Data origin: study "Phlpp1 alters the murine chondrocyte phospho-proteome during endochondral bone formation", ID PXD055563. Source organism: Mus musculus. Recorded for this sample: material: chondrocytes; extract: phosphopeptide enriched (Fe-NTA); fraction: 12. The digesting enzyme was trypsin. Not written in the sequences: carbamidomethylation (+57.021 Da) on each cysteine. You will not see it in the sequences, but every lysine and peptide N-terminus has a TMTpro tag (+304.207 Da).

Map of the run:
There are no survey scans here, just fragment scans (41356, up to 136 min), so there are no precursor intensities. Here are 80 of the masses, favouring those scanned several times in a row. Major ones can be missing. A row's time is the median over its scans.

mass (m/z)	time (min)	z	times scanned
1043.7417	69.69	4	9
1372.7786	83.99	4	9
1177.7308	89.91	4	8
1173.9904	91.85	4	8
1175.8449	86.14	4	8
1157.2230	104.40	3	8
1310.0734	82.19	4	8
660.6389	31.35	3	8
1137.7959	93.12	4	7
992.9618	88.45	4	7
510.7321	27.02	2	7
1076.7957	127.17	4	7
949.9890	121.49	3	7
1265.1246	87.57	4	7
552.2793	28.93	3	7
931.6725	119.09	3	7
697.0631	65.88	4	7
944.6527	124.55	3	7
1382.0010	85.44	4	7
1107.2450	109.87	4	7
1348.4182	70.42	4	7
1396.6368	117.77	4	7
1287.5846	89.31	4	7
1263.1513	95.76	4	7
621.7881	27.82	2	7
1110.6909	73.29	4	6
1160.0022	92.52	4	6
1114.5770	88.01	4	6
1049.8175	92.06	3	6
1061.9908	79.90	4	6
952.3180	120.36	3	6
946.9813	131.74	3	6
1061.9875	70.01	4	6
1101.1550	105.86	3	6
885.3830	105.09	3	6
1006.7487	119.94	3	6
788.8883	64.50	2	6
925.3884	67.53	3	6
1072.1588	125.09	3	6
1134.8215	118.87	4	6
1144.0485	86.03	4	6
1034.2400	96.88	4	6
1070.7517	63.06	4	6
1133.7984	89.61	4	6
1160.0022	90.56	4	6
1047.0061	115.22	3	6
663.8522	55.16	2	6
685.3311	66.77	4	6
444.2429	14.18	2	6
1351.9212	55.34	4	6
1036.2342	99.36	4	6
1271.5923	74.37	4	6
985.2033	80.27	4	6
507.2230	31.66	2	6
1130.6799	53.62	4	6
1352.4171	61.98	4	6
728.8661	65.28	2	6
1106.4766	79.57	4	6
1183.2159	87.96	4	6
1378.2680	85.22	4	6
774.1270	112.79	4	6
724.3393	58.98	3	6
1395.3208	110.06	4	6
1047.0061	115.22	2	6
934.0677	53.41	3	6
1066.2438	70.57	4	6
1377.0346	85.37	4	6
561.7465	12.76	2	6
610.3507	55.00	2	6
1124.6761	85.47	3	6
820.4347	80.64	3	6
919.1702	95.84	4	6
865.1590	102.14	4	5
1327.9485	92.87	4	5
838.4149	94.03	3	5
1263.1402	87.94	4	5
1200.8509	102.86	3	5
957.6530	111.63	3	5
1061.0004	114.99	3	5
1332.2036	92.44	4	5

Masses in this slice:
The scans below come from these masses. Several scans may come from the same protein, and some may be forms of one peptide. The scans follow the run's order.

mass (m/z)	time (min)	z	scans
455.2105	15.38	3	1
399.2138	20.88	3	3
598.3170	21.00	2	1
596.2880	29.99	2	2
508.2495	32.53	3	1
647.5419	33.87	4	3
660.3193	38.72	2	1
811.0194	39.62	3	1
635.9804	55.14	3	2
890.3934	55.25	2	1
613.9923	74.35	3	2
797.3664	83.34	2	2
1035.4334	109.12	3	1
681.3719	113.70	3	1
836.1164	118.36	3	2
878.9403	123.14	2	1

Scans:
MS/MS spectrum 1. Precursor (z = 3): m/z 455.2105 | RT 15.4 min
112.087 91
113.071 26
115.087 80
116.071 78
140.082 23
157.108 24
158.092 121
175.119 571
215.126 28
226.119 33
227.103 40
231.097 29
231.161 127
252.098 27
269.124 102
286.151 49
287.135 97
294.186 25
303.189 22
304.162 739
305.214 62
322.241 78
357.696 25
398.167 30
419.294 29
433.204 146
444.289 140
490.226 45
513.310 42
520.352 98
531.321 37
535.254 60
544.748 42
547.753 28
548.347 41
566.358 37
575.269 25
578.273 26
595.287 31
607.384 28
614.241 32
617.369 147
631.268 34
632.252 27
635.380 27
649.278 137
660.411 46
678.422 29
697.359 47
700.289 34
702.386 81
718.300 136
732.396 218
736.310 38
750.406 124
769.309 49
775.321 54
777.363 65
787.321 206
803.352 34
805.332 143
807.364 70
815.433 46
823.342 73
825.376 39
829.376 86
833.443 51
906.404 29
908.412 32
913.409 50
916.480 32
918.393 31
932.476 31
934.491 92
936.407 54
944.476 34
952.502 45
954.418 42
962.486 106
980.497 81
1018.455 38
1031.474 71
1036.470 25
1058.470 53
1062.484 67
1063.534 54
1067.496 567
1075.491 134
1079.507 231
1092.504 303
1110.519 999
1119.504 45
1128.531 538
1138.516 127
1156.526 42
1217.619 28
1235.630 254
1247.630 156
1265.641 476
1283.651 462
Fragment annotation: {"175.119": "y1 +R", "304.162": "y2 +E", "433.204": "y3 +E", "649.278": "y5 +DT", "231.161": "b1++ +R", "548.347": "b2 +S", "157.108": "y1-H2O", "158.092": "y1-NH3", "286.151": "y2-H2O", "287.135": "y2-NH3", "631.268": "y5-H2O", "632.252": "y5-NH3", "718.300": "y6-H3PO4", "805.332": "y7-H3PO4", "531.321": "b2-NH3", "617.369": "b3-H3PO4", "732.396": "b4-H3PO4", "833.443": "b5-H3PO4", "913.409": "b5-H2O", "962.486": "b6-H3PO4", "520.352": "a2", "112.087": "immonium R-NH3", "305.214": "intact tag"}
Peptide: RSS[Phospho]DTEER (85%); alternatively RSSDT[Phospho]EER (10%)
The fragments leave the site open.

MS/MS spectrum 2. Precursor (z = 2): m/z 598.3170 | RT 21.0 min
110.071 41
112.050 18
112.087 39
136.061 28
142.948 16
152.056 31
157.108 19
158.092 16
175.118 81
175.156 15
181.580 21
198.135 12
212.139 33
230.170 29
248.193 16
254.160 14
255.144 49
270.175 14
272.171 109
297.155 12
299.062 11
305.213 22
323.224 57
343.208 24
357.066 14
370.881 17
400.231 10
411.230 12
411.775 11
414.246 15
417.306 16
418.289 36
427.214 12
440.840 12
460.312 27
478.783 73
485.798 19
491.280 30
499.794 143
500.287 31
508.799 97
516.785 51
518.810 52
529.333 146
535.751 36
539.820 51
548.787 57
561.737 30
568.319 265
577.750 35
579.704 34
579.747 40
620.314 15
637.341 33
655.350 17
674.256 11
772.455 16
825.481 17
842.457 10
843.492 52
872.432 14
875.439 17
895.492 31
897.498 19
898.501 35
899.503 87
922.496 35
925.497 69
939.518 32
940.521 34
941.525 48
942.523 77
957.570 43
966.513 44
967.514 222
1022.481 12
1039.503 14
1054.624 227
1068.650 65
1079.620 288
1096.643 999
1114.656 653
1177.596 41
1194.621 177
Fragment annotation: {"175.118": "y1 +R", "272.171": "y2 +P", "343.208": "y3 +A", "414.246": "y4 +A", "568.319": "y6 +PG", "427.214": "b5++", "157.108": "y1-H2O", "158.092": "y1-NH3", "254.160": "y2-H2O", "255.144": "y2-NH3", "637.341": "y7-H3PO4", "112.087": "immonium R-NH3", "305.213": "intact tag"}
Peptide: RS[Phospho]PGAAPR (90%)

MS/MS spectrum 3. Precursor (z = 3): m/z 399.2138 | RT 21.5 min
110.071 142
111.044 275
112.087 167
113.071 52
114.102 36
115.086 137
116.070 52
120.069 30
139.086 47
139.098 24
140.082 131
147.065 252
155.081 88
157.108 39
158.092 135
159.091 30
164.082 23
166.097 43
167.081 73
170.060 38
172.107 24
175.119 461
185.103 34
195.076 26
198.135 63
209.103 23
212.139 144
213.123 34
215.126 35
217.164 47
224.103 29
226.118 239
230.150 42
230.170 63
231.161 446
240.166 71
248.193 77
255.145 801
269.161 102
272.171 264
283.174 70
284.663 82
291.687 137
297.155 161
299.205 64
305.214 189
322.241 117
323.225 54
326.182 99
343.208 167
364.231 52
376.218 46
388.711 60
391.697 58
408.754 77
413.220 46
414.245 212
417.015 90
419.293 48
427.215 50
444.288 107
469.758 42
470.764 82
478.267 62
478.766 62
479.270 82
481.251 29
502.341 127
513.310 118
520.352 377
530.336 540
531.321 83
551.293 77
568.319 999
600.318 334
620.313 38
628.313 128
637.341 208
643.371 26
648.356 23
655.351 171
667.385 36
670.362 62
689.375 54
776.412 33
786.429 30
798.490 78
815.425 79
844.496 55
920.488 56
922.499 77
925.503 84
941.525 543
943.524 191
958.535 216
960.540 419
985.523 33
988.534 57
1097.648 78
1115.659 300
Same neutral mass as scan 2, at another charge. Recurring here: that scan's b5++, y1, y2, y3, y4 and y6.
Fragment annotation: {"175.119": "y1 +R", "272.171": "y2 +P", "343.208": "y3 +A", "172.107": "y3++", "414.245": "y4 +A", "568.319": "y6 +PG", "284.663": "y6++", "231.161": "b1++ +R", "628.313": "b2 +S[Phospho]", "391.697": "b4++ +PG", "427.215": "b5++ +A", "157.108": "y1-H2O", "158.092": "y1-NH3", "255.145": "y2-NH3", "326.182": "y3-NH3", "551.293": "y6-NH3", "637.341": "y7-H3PO4", "530.336": "b2-H3PO4", "600.318": "a2", "226.118": "internal PGA", "297.155": "internal PGAA", "112.087": "immonium R-NH3", "305.214": "intact tag"}
Peptide: RS[Phospho]PGAAPR (99%)

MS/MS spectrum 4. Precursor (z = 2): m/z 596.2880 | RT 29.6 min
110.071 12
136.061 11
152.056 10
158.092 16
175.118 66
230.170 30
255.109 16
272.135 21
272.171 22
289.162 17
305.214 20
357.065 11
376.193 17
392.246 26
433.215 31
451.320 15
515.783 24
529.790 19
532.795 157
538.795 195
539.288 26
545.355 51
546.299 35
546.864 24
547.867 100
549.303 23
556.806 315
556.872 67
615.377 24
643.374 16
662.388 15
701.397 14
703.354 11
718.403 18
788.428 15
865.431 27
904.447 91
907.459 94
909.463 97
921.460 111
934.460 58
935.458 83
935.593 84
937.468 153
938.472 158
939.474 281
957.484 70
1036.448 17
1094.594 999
Fragment annotation: {"175.118": "y1 +R", "289.162": "y2 +N", "376.193": "y3 +S", "433.215": "y4 +G", "546.299": "y5 +L", "392.246": "b1 +S", "158.092": "y1-NH3", "272.135": "y2-NH3", "718.403": "b5-H3PO4", "305.214": "intact tag"}
Peptide: SS[Phospho]SLGSNR (45%); alternatively SSS[Phospho]LGSNR (40%); alternatively anything else (15%)
The fragments leave the site open.

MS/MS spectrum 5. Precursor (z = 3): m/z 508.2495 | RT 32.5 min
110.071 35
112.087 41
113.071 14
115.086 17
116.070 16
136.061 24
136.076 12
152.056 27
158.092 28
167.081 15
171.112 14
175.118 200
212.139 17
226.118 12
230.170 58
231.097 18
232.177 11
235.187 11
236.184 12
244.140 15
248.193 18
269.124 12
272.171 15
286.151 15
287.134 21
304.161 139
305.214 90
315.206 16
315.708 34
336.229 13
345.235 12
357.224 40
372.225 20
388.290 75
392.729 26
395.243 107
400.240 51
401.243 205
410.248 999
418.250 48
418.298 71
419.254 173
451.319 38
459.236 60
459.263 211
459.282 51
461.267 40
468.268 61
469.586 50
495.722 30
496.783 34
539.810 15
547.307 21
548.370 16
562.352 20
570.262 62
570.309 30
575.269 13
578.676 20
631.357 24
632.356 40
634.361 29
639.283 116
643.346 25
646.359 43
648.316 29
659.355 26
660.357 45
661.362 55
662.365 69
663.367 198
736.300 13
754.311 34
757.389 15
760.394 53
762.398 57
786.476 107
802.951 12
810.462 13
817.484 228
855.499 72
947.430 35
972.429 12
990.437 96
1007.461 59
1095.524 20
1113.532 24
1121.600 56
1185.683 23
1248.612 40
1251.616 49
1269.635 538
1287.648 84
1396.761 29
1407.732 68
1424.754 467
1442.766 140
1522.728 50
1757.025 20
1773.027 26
Fragment annotation: {"175.118": "y1 +R", "304.161": "y2 +E", "570.262": "y4 +HE", "418.298": "b1 +I", "336.229": "b3++ +PR", "786.476": "b4 +D", "158.092": "y1-NH3", "286.151": "y2-H2O", "287.134": "y2-NH3", "639.283": "y5-H3PO4", "754.311": "y6-H3PO4", "1007.461": "y8-H3PO4", "855.499": "b5-H3PO4", "496.783": "b6-H3PO4++", "1121.600": "b7-H3PO4", "1522.728": "p", "110.071": "immonium H", "112.087": "immonium R-NH3", "305.214": "intact tag"}
Peptide: IPRDS[Phospho]HEER (99%)

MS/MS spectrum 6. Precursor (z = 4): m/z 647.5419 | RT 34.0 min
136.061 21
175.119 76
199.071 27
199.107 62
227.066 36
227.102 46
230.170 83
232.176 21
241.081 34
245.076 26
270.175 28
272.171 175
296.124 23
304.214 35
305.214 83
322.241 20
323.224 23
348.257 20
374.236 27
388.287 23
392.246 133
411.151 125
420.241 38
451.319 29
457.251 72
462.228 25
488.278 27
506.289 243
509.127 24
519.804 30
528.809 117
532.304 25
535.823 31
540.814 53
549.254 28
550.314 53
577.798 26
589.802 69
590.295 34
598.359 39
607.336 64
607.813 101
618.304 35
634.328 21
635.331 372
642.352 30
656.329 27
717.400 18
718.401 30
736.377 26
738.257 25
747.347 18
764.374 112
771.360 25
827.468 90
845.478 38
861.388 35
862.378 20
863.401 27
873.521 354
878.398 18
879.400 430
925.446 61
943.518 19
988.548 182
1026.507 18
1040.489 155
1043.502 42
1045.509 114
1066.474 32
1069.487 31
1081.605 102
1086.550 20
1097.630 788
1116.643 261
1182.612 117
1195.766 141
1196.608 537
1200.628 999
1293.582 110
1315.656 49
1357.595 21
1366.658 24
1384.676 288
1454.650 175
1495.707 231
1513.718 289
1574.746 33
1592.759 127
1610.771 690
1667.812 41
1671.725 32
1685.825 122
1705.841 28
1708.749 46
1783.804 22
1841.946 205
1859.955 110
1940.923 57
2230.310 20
Fragment annotation: {"175.119": "y1 +R", "304.214": "y2++ +K", "873.521": "y4 +HE", "988.548": "y5 +D", "1200.628": "y7 +PD", "1315.656": "y8 +D", "1708.749": "y11 +PES[Phospho]", "392.246": "b1 +S", "506.289": "b2 +N", "635.331": "b3 +E", "764.374": "b4 +E", "879.400": "b5 +D", "1086.550": "y6-NH3", "1182.612": "y7-H2O", "1384.676": "y9-H3PO4", "1513.718": "y10-H3PO4", "1610.771": "y11-H3PO4", "863.401": "y12-H3PO4++", "488.278": "b2-H2O", "618.304": "b3-NH3", "747.347": "b4-NH3", "861.388": "b5-H2O", "862.378": "b5-NH3", "607.336": "a3", "736.377": "a4", "199.107": "internal PE-CO", "227.066": "internal ED-H2O", "227.102": "internal PE", "245.076": "internal ED", "509.127": "internal DPES[Phospho]", "305.214": "intact tag"}
Peptide: SNEEDPES[Phospho]DPDDHEKR (99%)

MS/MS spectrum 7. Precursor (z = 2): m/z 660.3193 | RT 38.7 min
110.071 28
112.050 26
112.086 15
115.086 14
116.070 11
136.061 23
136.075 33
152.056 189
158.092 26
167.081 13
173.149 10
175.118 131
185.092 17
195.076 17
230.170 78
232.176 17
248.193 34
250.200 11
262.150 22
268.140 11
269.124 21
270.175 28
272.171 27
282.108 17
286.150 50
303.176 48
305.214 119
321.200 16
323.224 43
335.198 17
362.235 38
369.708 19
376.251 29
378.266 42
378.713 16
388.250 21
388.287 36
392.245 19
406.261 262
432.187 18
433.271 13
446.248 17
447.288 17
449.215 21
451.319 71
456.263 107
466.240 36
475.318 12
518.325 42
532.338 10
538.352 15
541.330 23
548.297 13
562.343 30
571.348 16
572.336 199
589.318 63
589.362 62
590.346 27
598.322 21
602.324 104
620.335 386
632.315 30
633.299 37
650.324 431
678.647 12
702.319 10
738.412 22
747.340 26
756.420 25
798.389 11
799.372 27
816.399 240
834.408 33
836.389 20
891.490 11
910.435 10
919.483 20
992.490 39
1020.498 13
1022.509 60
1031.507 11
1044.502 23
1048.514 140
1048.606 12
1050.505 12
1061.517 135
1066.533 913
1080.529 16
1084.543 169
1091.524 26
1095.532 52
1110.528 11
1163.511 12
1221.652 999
Fragment annotation: {"175.118": "y1 +R", "303.176": "y2 +Q", "466.240": "y3 +Y", "650.324": "y5 +PS", "406.261": "b1 +T", "158.092": "y1-NH3", "286.150": "y2-NH3", "449.215": "y3-NH3", "632.315": "y5-H2O", "633.299": "y5-NH3", "816.399": "y7-H3PO4", "572.336": "b3-H3PO4", "756.420": "b5-H3PO4", "836.389": "b5-H2O", "919.483": "b6-H3PO4", "378.266": "a1", "475.318": "a2", "112.086": "immonium R-NH3", "136.075": "immonium Y", "305.214": "intact tag"}
Peptide: TPS[Phospho]PSYQR (99%)

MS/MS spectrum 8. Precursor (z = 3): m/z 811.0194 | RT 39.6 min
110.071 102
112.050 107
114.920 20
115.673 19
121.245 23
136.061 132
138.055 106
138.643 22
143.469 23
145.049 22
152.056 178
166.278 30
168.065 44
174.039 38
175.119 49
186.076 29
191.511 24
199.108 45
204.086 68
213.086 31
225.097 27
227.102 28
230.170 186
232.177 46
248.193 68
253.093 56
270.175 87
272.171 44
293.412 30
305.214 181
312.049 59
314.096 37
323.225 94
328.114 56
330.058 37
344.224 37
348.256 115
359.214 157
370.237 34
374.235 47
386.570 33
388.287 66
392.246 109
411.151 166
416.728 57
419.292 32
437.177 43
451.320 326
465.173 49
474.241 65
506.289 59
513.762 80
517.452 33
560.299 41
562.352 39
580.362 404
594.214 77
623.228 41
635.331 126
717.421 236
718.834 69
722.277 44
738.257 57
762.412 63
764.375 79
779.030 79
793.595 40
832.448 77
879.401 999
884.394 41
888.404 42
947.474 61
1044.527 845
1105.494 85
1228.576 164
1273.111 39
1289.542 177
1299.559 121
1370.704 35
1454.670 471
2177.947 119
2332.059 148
Relative to scan 6, this peptide measures about 156.10 Da lighter. Recurring here: that scan's b1, b2, b3, b4 and b5. Shifted by that mass: scan 6's y4 to 717.421 (y3 here), y5 to 832.448 (y4 here), y7 to 1044.527 (y6 here).
Fragment annotation: {"451.320": "y1 +K", "580.362": "y2 +E", "717.421": "y3 +H", "359.214": "y3++", "832.448": "y4 +D", "416.728": "y4++", "947.474": "y5 +D", "474.241": "y5++", "1044.527": "y6 +P", "392.246": "b1 +S", "506.289": "b2 +N", "635.331": "b3 +E", "764.375": "b4 +E", "879.401": "b5 +D", "1105.494": "b7 +PE", "562.352": "y2-H2O", "513.762": "y6-H2O++", "1228.576": "y8-H3PO4", "1454.670": "y10-H3PO4", "1289.542": "b9-H3PO4", "199.108": "internal PE-CO", "213.086": "internal DP", "225.097": "internal DH-CO", "227.102": "internal PE", "253.093": "internal DH", "328.114": "internal DPD", "465.173": "internal PDDH", "594.214": "internal PDDHE", "110.071": "immonium H", "305.214": "intact tag"}
Peptide: SNEEDPES[Phospho]DPDDHEK (99%)

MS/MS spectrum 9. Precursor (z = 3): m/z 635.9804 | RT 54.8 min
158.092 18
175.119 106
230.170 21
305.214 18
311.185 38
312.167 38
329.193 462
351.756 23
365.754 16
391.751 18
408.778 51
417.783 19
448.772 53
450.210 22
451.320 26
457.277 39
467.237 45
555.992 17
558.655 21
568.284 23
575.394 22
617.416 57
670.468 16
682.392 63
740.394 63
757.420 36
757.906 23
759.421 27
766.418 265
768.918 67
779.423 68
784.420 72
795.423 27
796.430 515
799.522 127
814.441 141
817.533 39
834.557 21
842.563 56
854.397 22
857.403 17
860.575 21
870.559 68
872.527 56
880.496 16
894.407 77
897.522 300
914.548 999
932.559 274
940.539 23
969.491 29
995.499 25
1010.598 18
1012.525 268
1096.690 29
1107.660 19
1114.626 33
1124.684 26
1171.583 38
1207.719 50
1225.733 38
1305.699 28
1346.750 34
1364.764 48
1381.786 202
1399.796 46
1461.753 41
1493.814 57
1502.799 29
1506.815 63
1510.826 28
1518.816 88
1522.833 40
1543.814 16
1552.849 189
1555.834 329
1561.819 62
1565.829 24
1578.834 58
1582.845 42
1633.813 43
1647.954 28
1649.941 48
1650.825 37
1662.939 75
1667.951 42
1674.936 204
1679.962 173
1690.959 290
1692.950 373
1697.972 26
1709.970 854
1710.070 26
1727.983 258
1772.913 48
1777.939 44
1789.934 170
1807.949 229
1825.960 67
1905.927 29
Fragment annotation: {"175.119": "y1 +R", "329.193": "y3 +PG", "894.407": "y8", "617.416": "b2 +RR", "365.754": "b3++ +I", "1012.525": "b5 +S[Phospho]D", "158.092": "y1-NH3", "311.185": "y3-H2O", "312.167": "y3-NH3", "796.430": "y8-H3PO4", "799.522": "b4-H3PO4", "914.548": "b5-H3PO4", "995.499": "b5-NH3", "1124.684": "b7-H3PO4", "1225.733": "b8-H3PO4", "1305.699": "b8-H2O", "857.403": "b12-H2O++", "1905.927": "p", "305.214": "intact tag"}
Peptide: RRIS[Phospho]DPLTSS[Phospho]PGR (90%)

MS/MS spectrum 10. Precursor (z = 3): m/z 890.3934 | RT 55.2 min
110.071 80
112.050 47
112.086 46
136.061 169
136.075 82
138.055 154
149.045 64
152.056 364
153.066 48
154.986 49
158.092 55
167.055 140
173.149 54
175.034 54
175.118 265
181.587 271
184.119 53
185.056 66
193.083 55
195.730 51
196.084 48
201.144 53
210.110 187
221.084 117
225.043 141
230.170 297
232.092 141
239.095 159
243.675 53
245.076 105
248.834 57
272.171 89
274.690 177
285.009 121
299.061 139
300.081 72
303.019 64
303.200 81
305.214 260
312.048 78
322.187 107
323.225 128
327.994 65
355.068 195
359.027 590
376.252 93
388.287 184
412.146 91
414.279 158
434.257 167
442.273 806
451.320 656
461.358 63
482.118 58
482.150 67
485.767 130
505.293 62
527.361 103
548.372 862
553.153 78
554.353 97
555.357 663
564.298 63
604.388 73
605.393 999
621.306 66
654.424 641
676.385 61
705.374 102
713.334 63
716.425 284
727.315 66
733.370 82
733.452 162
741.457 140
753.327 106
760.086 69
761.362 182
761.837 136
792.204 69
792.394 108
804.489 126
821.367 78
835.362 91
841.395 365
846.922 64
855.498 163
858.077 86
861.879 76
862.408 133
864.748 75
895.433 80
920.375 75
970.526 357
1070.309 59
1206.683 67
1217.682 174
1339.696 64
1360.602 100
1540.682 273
Fragment annotation: {"451.320": "y1 +K", "548.372": "y2 +P", "274.690": "y2++", "605.393": "y3 +G", "303.200": "y3++", "733.452": "y4 +Q", "804.489": "y5 +A", "442.273": "b1 +H", "555.357": "b2 +I", "654.424": "b3 +V", "741.457": "b4 +S", "855.498": "b5 +N", "970.526": "b6 +D", "485.767": "b6++", "716.425": "y4-NH3", "621.306": "b9-H3PO4++", "414.279": "a1", "527.361": "a2", "245.076": "internal DE", "110.071": "immonium H", "305.214": "intact tag"}
Peptide: HIVSNDSS[Phospho]DS[Phospho]DDEAQGPK (60%); alternatively HIVSNDS[Phospho]SDS[Phospho]DDEAQGPK (30%)
The fragments leave the site open.

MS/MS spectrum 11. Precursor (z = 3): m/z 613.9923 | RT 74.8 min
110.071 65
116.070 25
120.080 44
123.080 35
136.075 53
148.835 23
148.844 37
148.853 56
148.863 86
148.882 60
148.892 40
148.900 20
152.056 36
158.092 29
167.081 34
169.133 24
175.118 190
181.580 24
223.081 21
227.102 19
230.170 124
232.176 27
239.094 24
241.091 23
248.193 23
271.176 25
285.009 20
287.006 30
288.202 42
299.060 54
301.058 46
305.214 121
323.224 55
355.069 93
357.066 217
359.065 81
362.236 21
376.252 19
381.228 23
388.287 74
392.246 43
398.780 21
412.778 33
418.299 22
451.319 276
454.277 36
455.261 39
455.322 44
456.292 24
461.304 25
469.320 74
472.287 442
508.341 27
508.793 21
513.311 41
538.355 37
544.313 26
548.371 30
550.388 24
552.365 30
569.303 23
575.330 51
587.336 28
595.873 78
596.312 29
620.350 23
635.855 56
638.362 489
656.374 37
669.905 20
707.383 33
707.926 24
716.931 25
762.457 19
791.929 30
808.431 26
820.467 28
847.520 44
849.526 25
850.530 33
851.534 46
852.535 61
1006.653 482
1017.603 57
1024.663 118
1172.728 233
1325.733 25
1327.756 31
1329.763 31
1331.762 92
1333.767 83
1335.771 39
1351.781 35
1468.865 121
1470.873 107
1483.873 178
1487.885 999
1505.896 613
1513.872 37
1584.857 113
Fragment annotation: {"175.118": "y1 +R", "288.202": "y2 +L", "472.287": "y4 +PS", "392.246": "b1 +S", "412.778": "b2++ +K", "469.320": "b3++ +L", "158.092": "y1-NH3", "271.176": "y2-NH3", "454.277": "y4-H2O", "455.261": "y4-NH3", "638.362": "y6-H3PO4", "1006.653": "b4-H3PO4", "635.855": "b6-H3PO4++", "305.214": "intact tag"}
Peptide: SKLS[Phospho]PS[Phospho]PSLR (99%)

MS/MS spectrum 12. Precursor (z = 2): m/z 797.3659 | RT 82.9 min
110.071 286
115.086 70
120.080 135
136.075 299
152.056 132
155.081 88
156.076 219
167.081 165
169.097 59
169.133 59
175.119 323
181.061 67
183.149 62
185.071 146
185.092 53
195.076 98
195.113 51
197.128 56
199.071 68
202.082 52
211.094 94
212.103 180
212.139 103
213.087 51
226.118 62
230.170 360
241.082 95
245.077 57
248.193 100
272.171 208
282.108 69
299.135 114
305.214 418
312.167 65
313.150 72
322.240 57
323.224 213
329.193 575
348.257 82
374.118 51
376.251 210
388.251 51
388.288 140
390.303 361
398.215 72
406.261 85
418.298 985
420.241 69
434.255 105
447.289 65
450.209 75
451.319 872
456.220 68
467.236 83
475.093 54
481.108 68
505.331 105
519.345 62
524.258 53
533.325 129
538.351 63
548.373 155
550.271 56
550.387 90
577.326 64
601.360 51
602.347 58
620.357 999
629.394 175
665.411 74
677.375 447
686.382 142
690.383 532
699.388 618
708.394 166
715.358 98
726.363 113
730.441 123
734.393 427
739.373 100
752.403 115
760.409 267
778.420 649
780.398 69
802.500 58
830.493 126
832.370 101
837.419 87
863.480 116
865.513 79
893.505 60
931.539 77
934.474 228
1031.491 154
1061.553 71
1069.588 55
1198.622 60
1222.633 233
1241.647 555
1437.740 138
Fragment annotation: {"175.119": "y1 +R", "329.193": "y3 +PG", "418.298": "b1 +I", "505.331": "b2 +S", "620.357": "b3 +D", "830.493": "b5 +PL", "931.539": "b6 +T", "312.167": "y3-NH3", "398.215": "y4-H3PO4", "602.347": "b3-H2O", "390.303": "a1", "802.500": "a5", "305.214": "intact tag"}
Peptide: ISDPLTS[Phospho]S[Phospho]PGR (95%)

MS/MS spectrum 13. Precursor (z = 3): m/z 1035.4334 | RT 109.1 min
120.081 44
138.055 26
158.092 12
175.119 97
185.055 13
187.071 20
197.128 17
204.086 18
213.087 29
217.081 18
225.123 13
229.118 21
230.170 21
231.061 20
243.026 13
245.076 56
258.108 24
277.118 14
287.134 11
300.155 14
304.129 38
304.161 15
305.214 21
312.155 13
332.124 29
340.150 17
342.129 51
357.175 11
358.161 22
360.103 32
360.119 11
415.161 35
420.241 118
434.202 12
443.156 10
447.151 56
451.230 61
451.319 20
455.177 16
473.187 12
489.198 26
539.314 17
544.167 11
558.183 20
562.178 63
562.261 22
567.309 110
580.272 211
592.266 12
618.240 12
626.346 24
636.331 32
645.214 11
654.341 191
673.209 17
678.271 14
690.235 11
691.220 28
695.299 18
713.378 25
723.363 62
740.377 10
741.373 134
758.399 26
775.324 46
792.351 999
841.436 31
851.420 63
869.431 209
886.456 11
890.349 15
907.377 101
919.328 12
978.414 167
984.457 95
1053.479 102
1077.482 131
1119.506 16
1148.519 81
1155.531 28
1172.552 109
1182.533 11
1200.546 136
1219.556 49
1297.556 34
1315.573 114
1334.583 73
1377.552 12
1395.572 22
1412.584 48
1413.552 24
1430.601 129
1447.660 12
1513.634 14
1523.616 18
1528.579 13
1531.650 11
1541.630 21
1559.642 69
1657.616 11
Fragment annotation: {"175.119": "y1 +R", "304.161": "y2 +E", "451.230": "y3 +F", "580.272": "y4 +E", "695.299": "y5 +D", "792.351": "y6 +P", "907.377": "y7 +D", "978.414": "y8 +A", "1077.482": "y9 +V", "1148.519": "y10 +A", "1219.556": "y11 +A", "1334.583": "y12 +D", "1447.660": "y13 +L", "420.241": "b1 +D", "567.309": "b2 +F", "654.341": "b3 +S", "741.373": "b4 +S", "869.431": "b5 +Q", "984.457": "b6 +D", "1413.552": "b9 +S[Phospho]FD", "1528.579": "b10 +D", "1657.616": "b11 +E", "158.092": "y1-NH3", "287.134": "y2-NH3", "434.202": "y3-NH3", "562.261": "y4-H2O", "678.271": "y5-NH3", "775.324": "y6-NH3", "890.349": "y7-NH3", "636.331": "b3-H2O", "723.363": "b4-H2O", "851.420": "b5-H2O", "1053.479": "b7-H3PO4", "1200.546": "b8-H3PO4", "1315.573": "b9-H3PO4", "1430.601": "b10-H3PO4", "1559.642": "b11-H3PO4", "539.314": "a2", "626.346": "a3", "713.378": "a4", "841.436": "a5", "187.071": "internal DA", "213.087": "internal DP", "217.081": "internal DE-CO", "229.118": "internal LD", "231.061": "internal DD", "245.076": "internal DE", "258.108": "internal DAA", "277.118": "internal EF", "300.155": "internal LDA", "340.150": "internal DEL-H2O", "342.129": "internal PDE", "357.175": "internal DAAV", "358.161": "internal DEL", "360.103": "internal DDE", "473.187": "internal DDEL", "489.198": "internal PDEF", "618.240": "internal PDEFE", "120.081": "immonium F", "305.214": "intact tag"}
Peptide: DFSSQDS[Phospho]FDDELDAAVADPDEFER (99%)

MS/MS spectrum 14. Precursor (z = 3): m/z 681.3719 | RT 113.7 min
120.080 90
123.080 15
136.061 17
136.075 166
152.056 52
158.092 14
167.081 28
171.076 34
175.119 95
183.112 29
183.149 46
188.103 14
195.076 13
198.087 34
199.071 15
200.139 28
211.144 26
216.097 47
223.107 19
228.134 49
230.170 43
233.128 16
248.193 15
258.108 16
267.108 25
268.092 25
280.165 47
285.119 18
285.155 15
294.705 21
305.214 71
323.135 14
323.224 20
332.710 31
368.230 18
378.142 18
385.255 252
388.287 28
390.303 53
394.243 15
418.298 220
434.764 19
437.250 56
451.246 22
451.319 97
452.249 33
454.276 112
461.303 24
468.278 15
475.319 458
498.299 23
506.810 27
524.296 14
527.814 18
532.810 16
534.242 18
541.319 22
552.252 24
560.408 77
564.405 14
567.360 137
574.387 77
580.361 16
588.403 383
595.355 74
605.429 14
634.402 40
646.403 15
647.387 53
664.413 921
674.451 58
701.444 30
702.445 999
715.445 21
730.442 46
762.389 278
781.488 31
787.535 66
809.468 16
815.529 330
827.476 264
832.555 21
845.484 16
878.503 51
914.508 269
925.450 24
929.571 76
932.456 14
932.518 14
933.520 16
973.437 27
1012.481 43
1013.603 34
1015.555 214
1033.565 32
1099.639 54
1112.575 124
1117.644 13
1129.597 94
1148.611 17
Fragment annotation: {"175.119": "y1 +R", "385.255": "y3 +PL", "552.252": "y4 +S[Phospho]", "762.389": "y6 +PL", "925.450": "y7 +Y", "1012.481": "y8 +S", "418.298": "b1 +L", "475.319": "b2 +G", "588.403": "b3 +L", "702.445": "b4 +N", "815.529": "b5 +L", "929.571": "b6 +N", "1117.644": "b8 +TS", "158.092": "y1-NH3", "368.230": "y3-NH3", "454.276": "y4-H3PO4", "534.242": "y4-H2O", "567.360": "y5-H3PO4", "664.413": "y6-H3PO4", "332.710": "y6-H3PO4++", "827.476": "y7-H3PO4", "914.508": "y8-H3PO4", "1015.555": "y9-H3PO4", "1129.597": "y10-H3PO4", "1099.639": "b8-H2O", "390.303": "a1", "560.408": "a3", "674.451": "a4", "787.535": "a5", "183.149": "internal PL-CO", "188.103": "internal NT-CO", "198.087": "internal NT-H2O", "200.139": "internal LN-CO", "211.144": "internal PL", "216.097": "internal NT", "228.134": "internal LN", "285.155": "internal GLN", "378.142": "internal PLS[Phospho]", "136.075": "immonium Y", "305.214": "intact tag"}
Peptide: LGLNLNTSYPLS[Phospho]PLR (99%)

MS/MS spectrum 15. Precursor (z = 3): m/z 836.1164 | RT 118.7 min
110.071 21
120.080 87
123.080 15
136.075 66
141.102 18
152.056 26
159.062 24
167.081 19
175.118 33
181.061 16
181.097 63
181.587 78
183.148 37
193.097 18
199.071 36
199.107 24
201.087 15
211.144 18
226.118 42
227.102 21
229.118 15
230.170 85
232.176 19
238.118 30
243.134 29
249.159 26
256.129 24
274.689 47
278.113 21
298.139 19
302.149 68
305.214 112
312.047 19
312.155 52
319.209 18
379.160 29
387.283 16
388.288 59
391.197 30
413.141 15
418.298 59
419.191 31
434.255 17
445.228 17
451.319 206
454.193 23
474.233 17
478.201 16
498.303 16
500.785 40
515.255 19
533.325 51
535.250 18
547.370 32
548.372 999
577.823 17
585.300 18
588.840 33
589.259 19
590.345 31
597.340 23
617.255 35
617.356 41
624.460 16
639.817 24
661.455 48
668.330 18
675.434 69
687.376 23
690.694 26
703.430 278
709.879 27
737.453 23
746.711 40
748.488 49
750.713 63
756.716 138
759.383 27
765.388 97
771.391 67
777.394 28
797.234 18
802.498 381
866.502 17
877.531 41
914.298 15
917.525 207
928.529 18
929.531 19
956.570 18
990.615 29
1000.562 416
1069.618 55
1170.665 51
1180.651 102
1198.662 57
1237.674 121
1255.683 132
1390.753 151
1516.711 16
Fragment annotation: {"451.319": "y1 +K", "548.372": "y2 +P", "274.689": "y2++", "661.455": "y3 +L", "748.488": "y4 +S", "877.531": "y5 +E", "990.615": "y6 +I", "418.298": "b1 +L", "533.325": "b2 +D", "590.345": "b3 +G", "703.430": "b4 +L", "802.498": "b5 +V", "917.525": "b6 +D", "1516.711": "b11", "597.340": "y8-NH3++", "1000.562": "b7-H3PO4", "1198.662": "b9-H3PO4", "1255.683": "b10-H3PO4", "675.434": "a4", "181.097": "internal PT-H2O", "183.148": "internal LP-CO", "199.107": "internal PT", "211.144": "internal LP", "238.118": "internal PTG-H2O", "243.134": "internal IE", "256.129": "internal PTG", "419.191": "internal PTGY", "136.075": "immonium Y", "305.214": "intact tag"}
Peptide: LDGLVDT[Phospho]PTGYIESLPK (98%)

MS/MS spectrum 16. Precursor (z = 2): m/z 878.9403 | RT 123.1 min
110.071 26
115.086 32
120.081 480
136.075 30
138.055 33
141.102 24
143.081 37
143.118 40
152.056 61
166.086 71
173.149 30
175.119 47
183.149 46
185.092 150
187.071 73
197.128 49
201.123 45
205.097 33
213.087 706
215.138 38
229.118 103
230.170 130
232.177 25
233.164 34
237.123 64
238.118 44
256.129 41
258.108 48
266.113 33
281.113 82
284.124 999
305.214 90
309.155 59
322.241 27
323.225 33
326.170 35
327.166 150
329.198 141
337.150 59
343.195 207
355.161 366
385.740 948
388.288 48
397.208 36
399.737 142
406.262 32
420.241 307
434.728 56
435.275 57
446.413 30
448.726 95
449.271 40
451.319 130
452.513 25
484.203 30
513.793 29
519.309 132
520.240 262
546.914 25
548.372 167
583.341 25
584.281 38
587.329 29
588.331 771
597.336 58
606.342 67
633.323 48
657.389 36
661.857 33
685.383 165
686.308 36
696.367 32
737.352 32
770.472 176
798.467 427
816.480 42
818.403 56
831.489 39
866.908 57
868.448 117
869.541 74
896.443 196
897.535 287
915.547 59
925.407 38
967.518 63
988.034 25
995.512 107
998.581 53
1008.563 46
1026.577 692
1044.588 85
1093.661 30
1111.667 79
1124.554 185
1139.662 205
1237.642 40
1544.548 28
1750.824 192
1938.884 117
Fragment annotation: {"166.086": "y1 +F", "237.123": "y2 +A", "520.240": "y5 +PDA", "633.323": "y6 +I", "420.241": "b1 +D", "519.309": "b2 +V", "686.308": "b3 +S[Phospho]", "896.443": "b5 +PI", "995.512": "b6 +V", "1124.554": "b7 +E", "1237.642": "b8 +I", "588.331": "b3-H3PO4", "685.383": "b4-H3PO4", "798.467": "b5-H3PO4", "897.535": "b6-H3PO4", "1026.577": "b7-H3PO4", "1139.662": "b8-H3PO4", "868.448": "a5", "967.518": "a6", "258.108": "internal DAA", "284.124": "internal PDA", "326.170": "internal IPD", "355.161": "internal PDAA", "397.208": "internal IPDA", "120.081": "immonium F", "305.214": "intact tag"}
Peptide: DVS[Phospho]PIVEIPDAAF (99%)

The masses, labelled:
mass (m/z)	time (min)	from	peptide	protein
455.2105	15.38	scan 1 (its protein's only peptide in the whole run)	RSS[Phospho]DTEER (site uncertain)	N4bp1 (rests on one peptide)
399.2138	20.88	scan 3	RS[Phospho]PGAAPR	Gcfc2
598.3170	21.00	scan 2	RS[Phospho]PGAAPR	Gcfc2
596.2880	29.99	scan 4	SS[Phospho]SLGSNR (site uncertain)	Zc3h13
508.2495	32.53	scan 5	IPRDS[Phospho]HEER	Zc3h13
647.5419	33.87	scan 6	SNEEDPES[Phospho]DPDDHEKR	Gcfc2
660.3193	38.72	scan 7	TPS[Phospho]PSYQR	Zc3h13
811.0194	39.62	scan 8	SNEEDPES[Phospho]DPDDHEK	Gcfc2
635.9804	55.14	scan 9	RRIS[Phospho]DPLTSS[Phospho]PGR	Mcm2
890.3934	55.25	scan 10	HIVSNDSS[Phospho]DS[Phospho]DDEAQGPK (site uncertain)	Pla2g4a
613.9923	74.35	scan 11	SKLS[Phospho]PS[Phospho]PSLR	Zc3h13
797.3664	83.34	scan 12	ISDPLTS[Phospho]S[Phospho]PGR	Mcm2
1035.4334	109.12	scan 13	DFSSQDS[Phospho]FDDELDAAVADPDEFER	Pla2g4a
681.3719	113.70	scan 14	LGLNLNTSYPLS[Phospho]PLR	Pla2g4a
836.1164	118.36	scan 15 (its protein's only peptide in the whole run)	LDGLVDT[Phospho]PTGYIESLPK	Nap1l1 (rests on one peptide)
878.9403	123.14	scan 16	DVS[Phospho]PIVEIPDAAF	Gcfc2

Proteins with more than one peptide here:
- Scans 2, 3, 6, 8 and 16: 4 peptides of Intron Large complex component GCFC2 (Gcfc2, Q8BKT3). These scans cover residues 65-72, 116-128 and 162-177 of its 769 residues.
- Scans 4, 5, 7 and 11: 4 peptides of Zinc finger CCCH domain-containing protein 13 (Zc3h13, E9Q784). These scans cover residues 204-213, 353-360, 888-896 and 1254-1261 of its 1729 residues.
- Scans 9 and 12: 2 peptides of DNA replication licensing factor MCM2 (Mcm2, P97310). These scans cover residues 18-30 of its 904 residues.
- Scans 10, 13 and 14: 3 peptides of Cytosolic phospholipase A2 (Pla2g4a, P47713). These scans cover residues 428-445 and 494-532 of its 748 residues.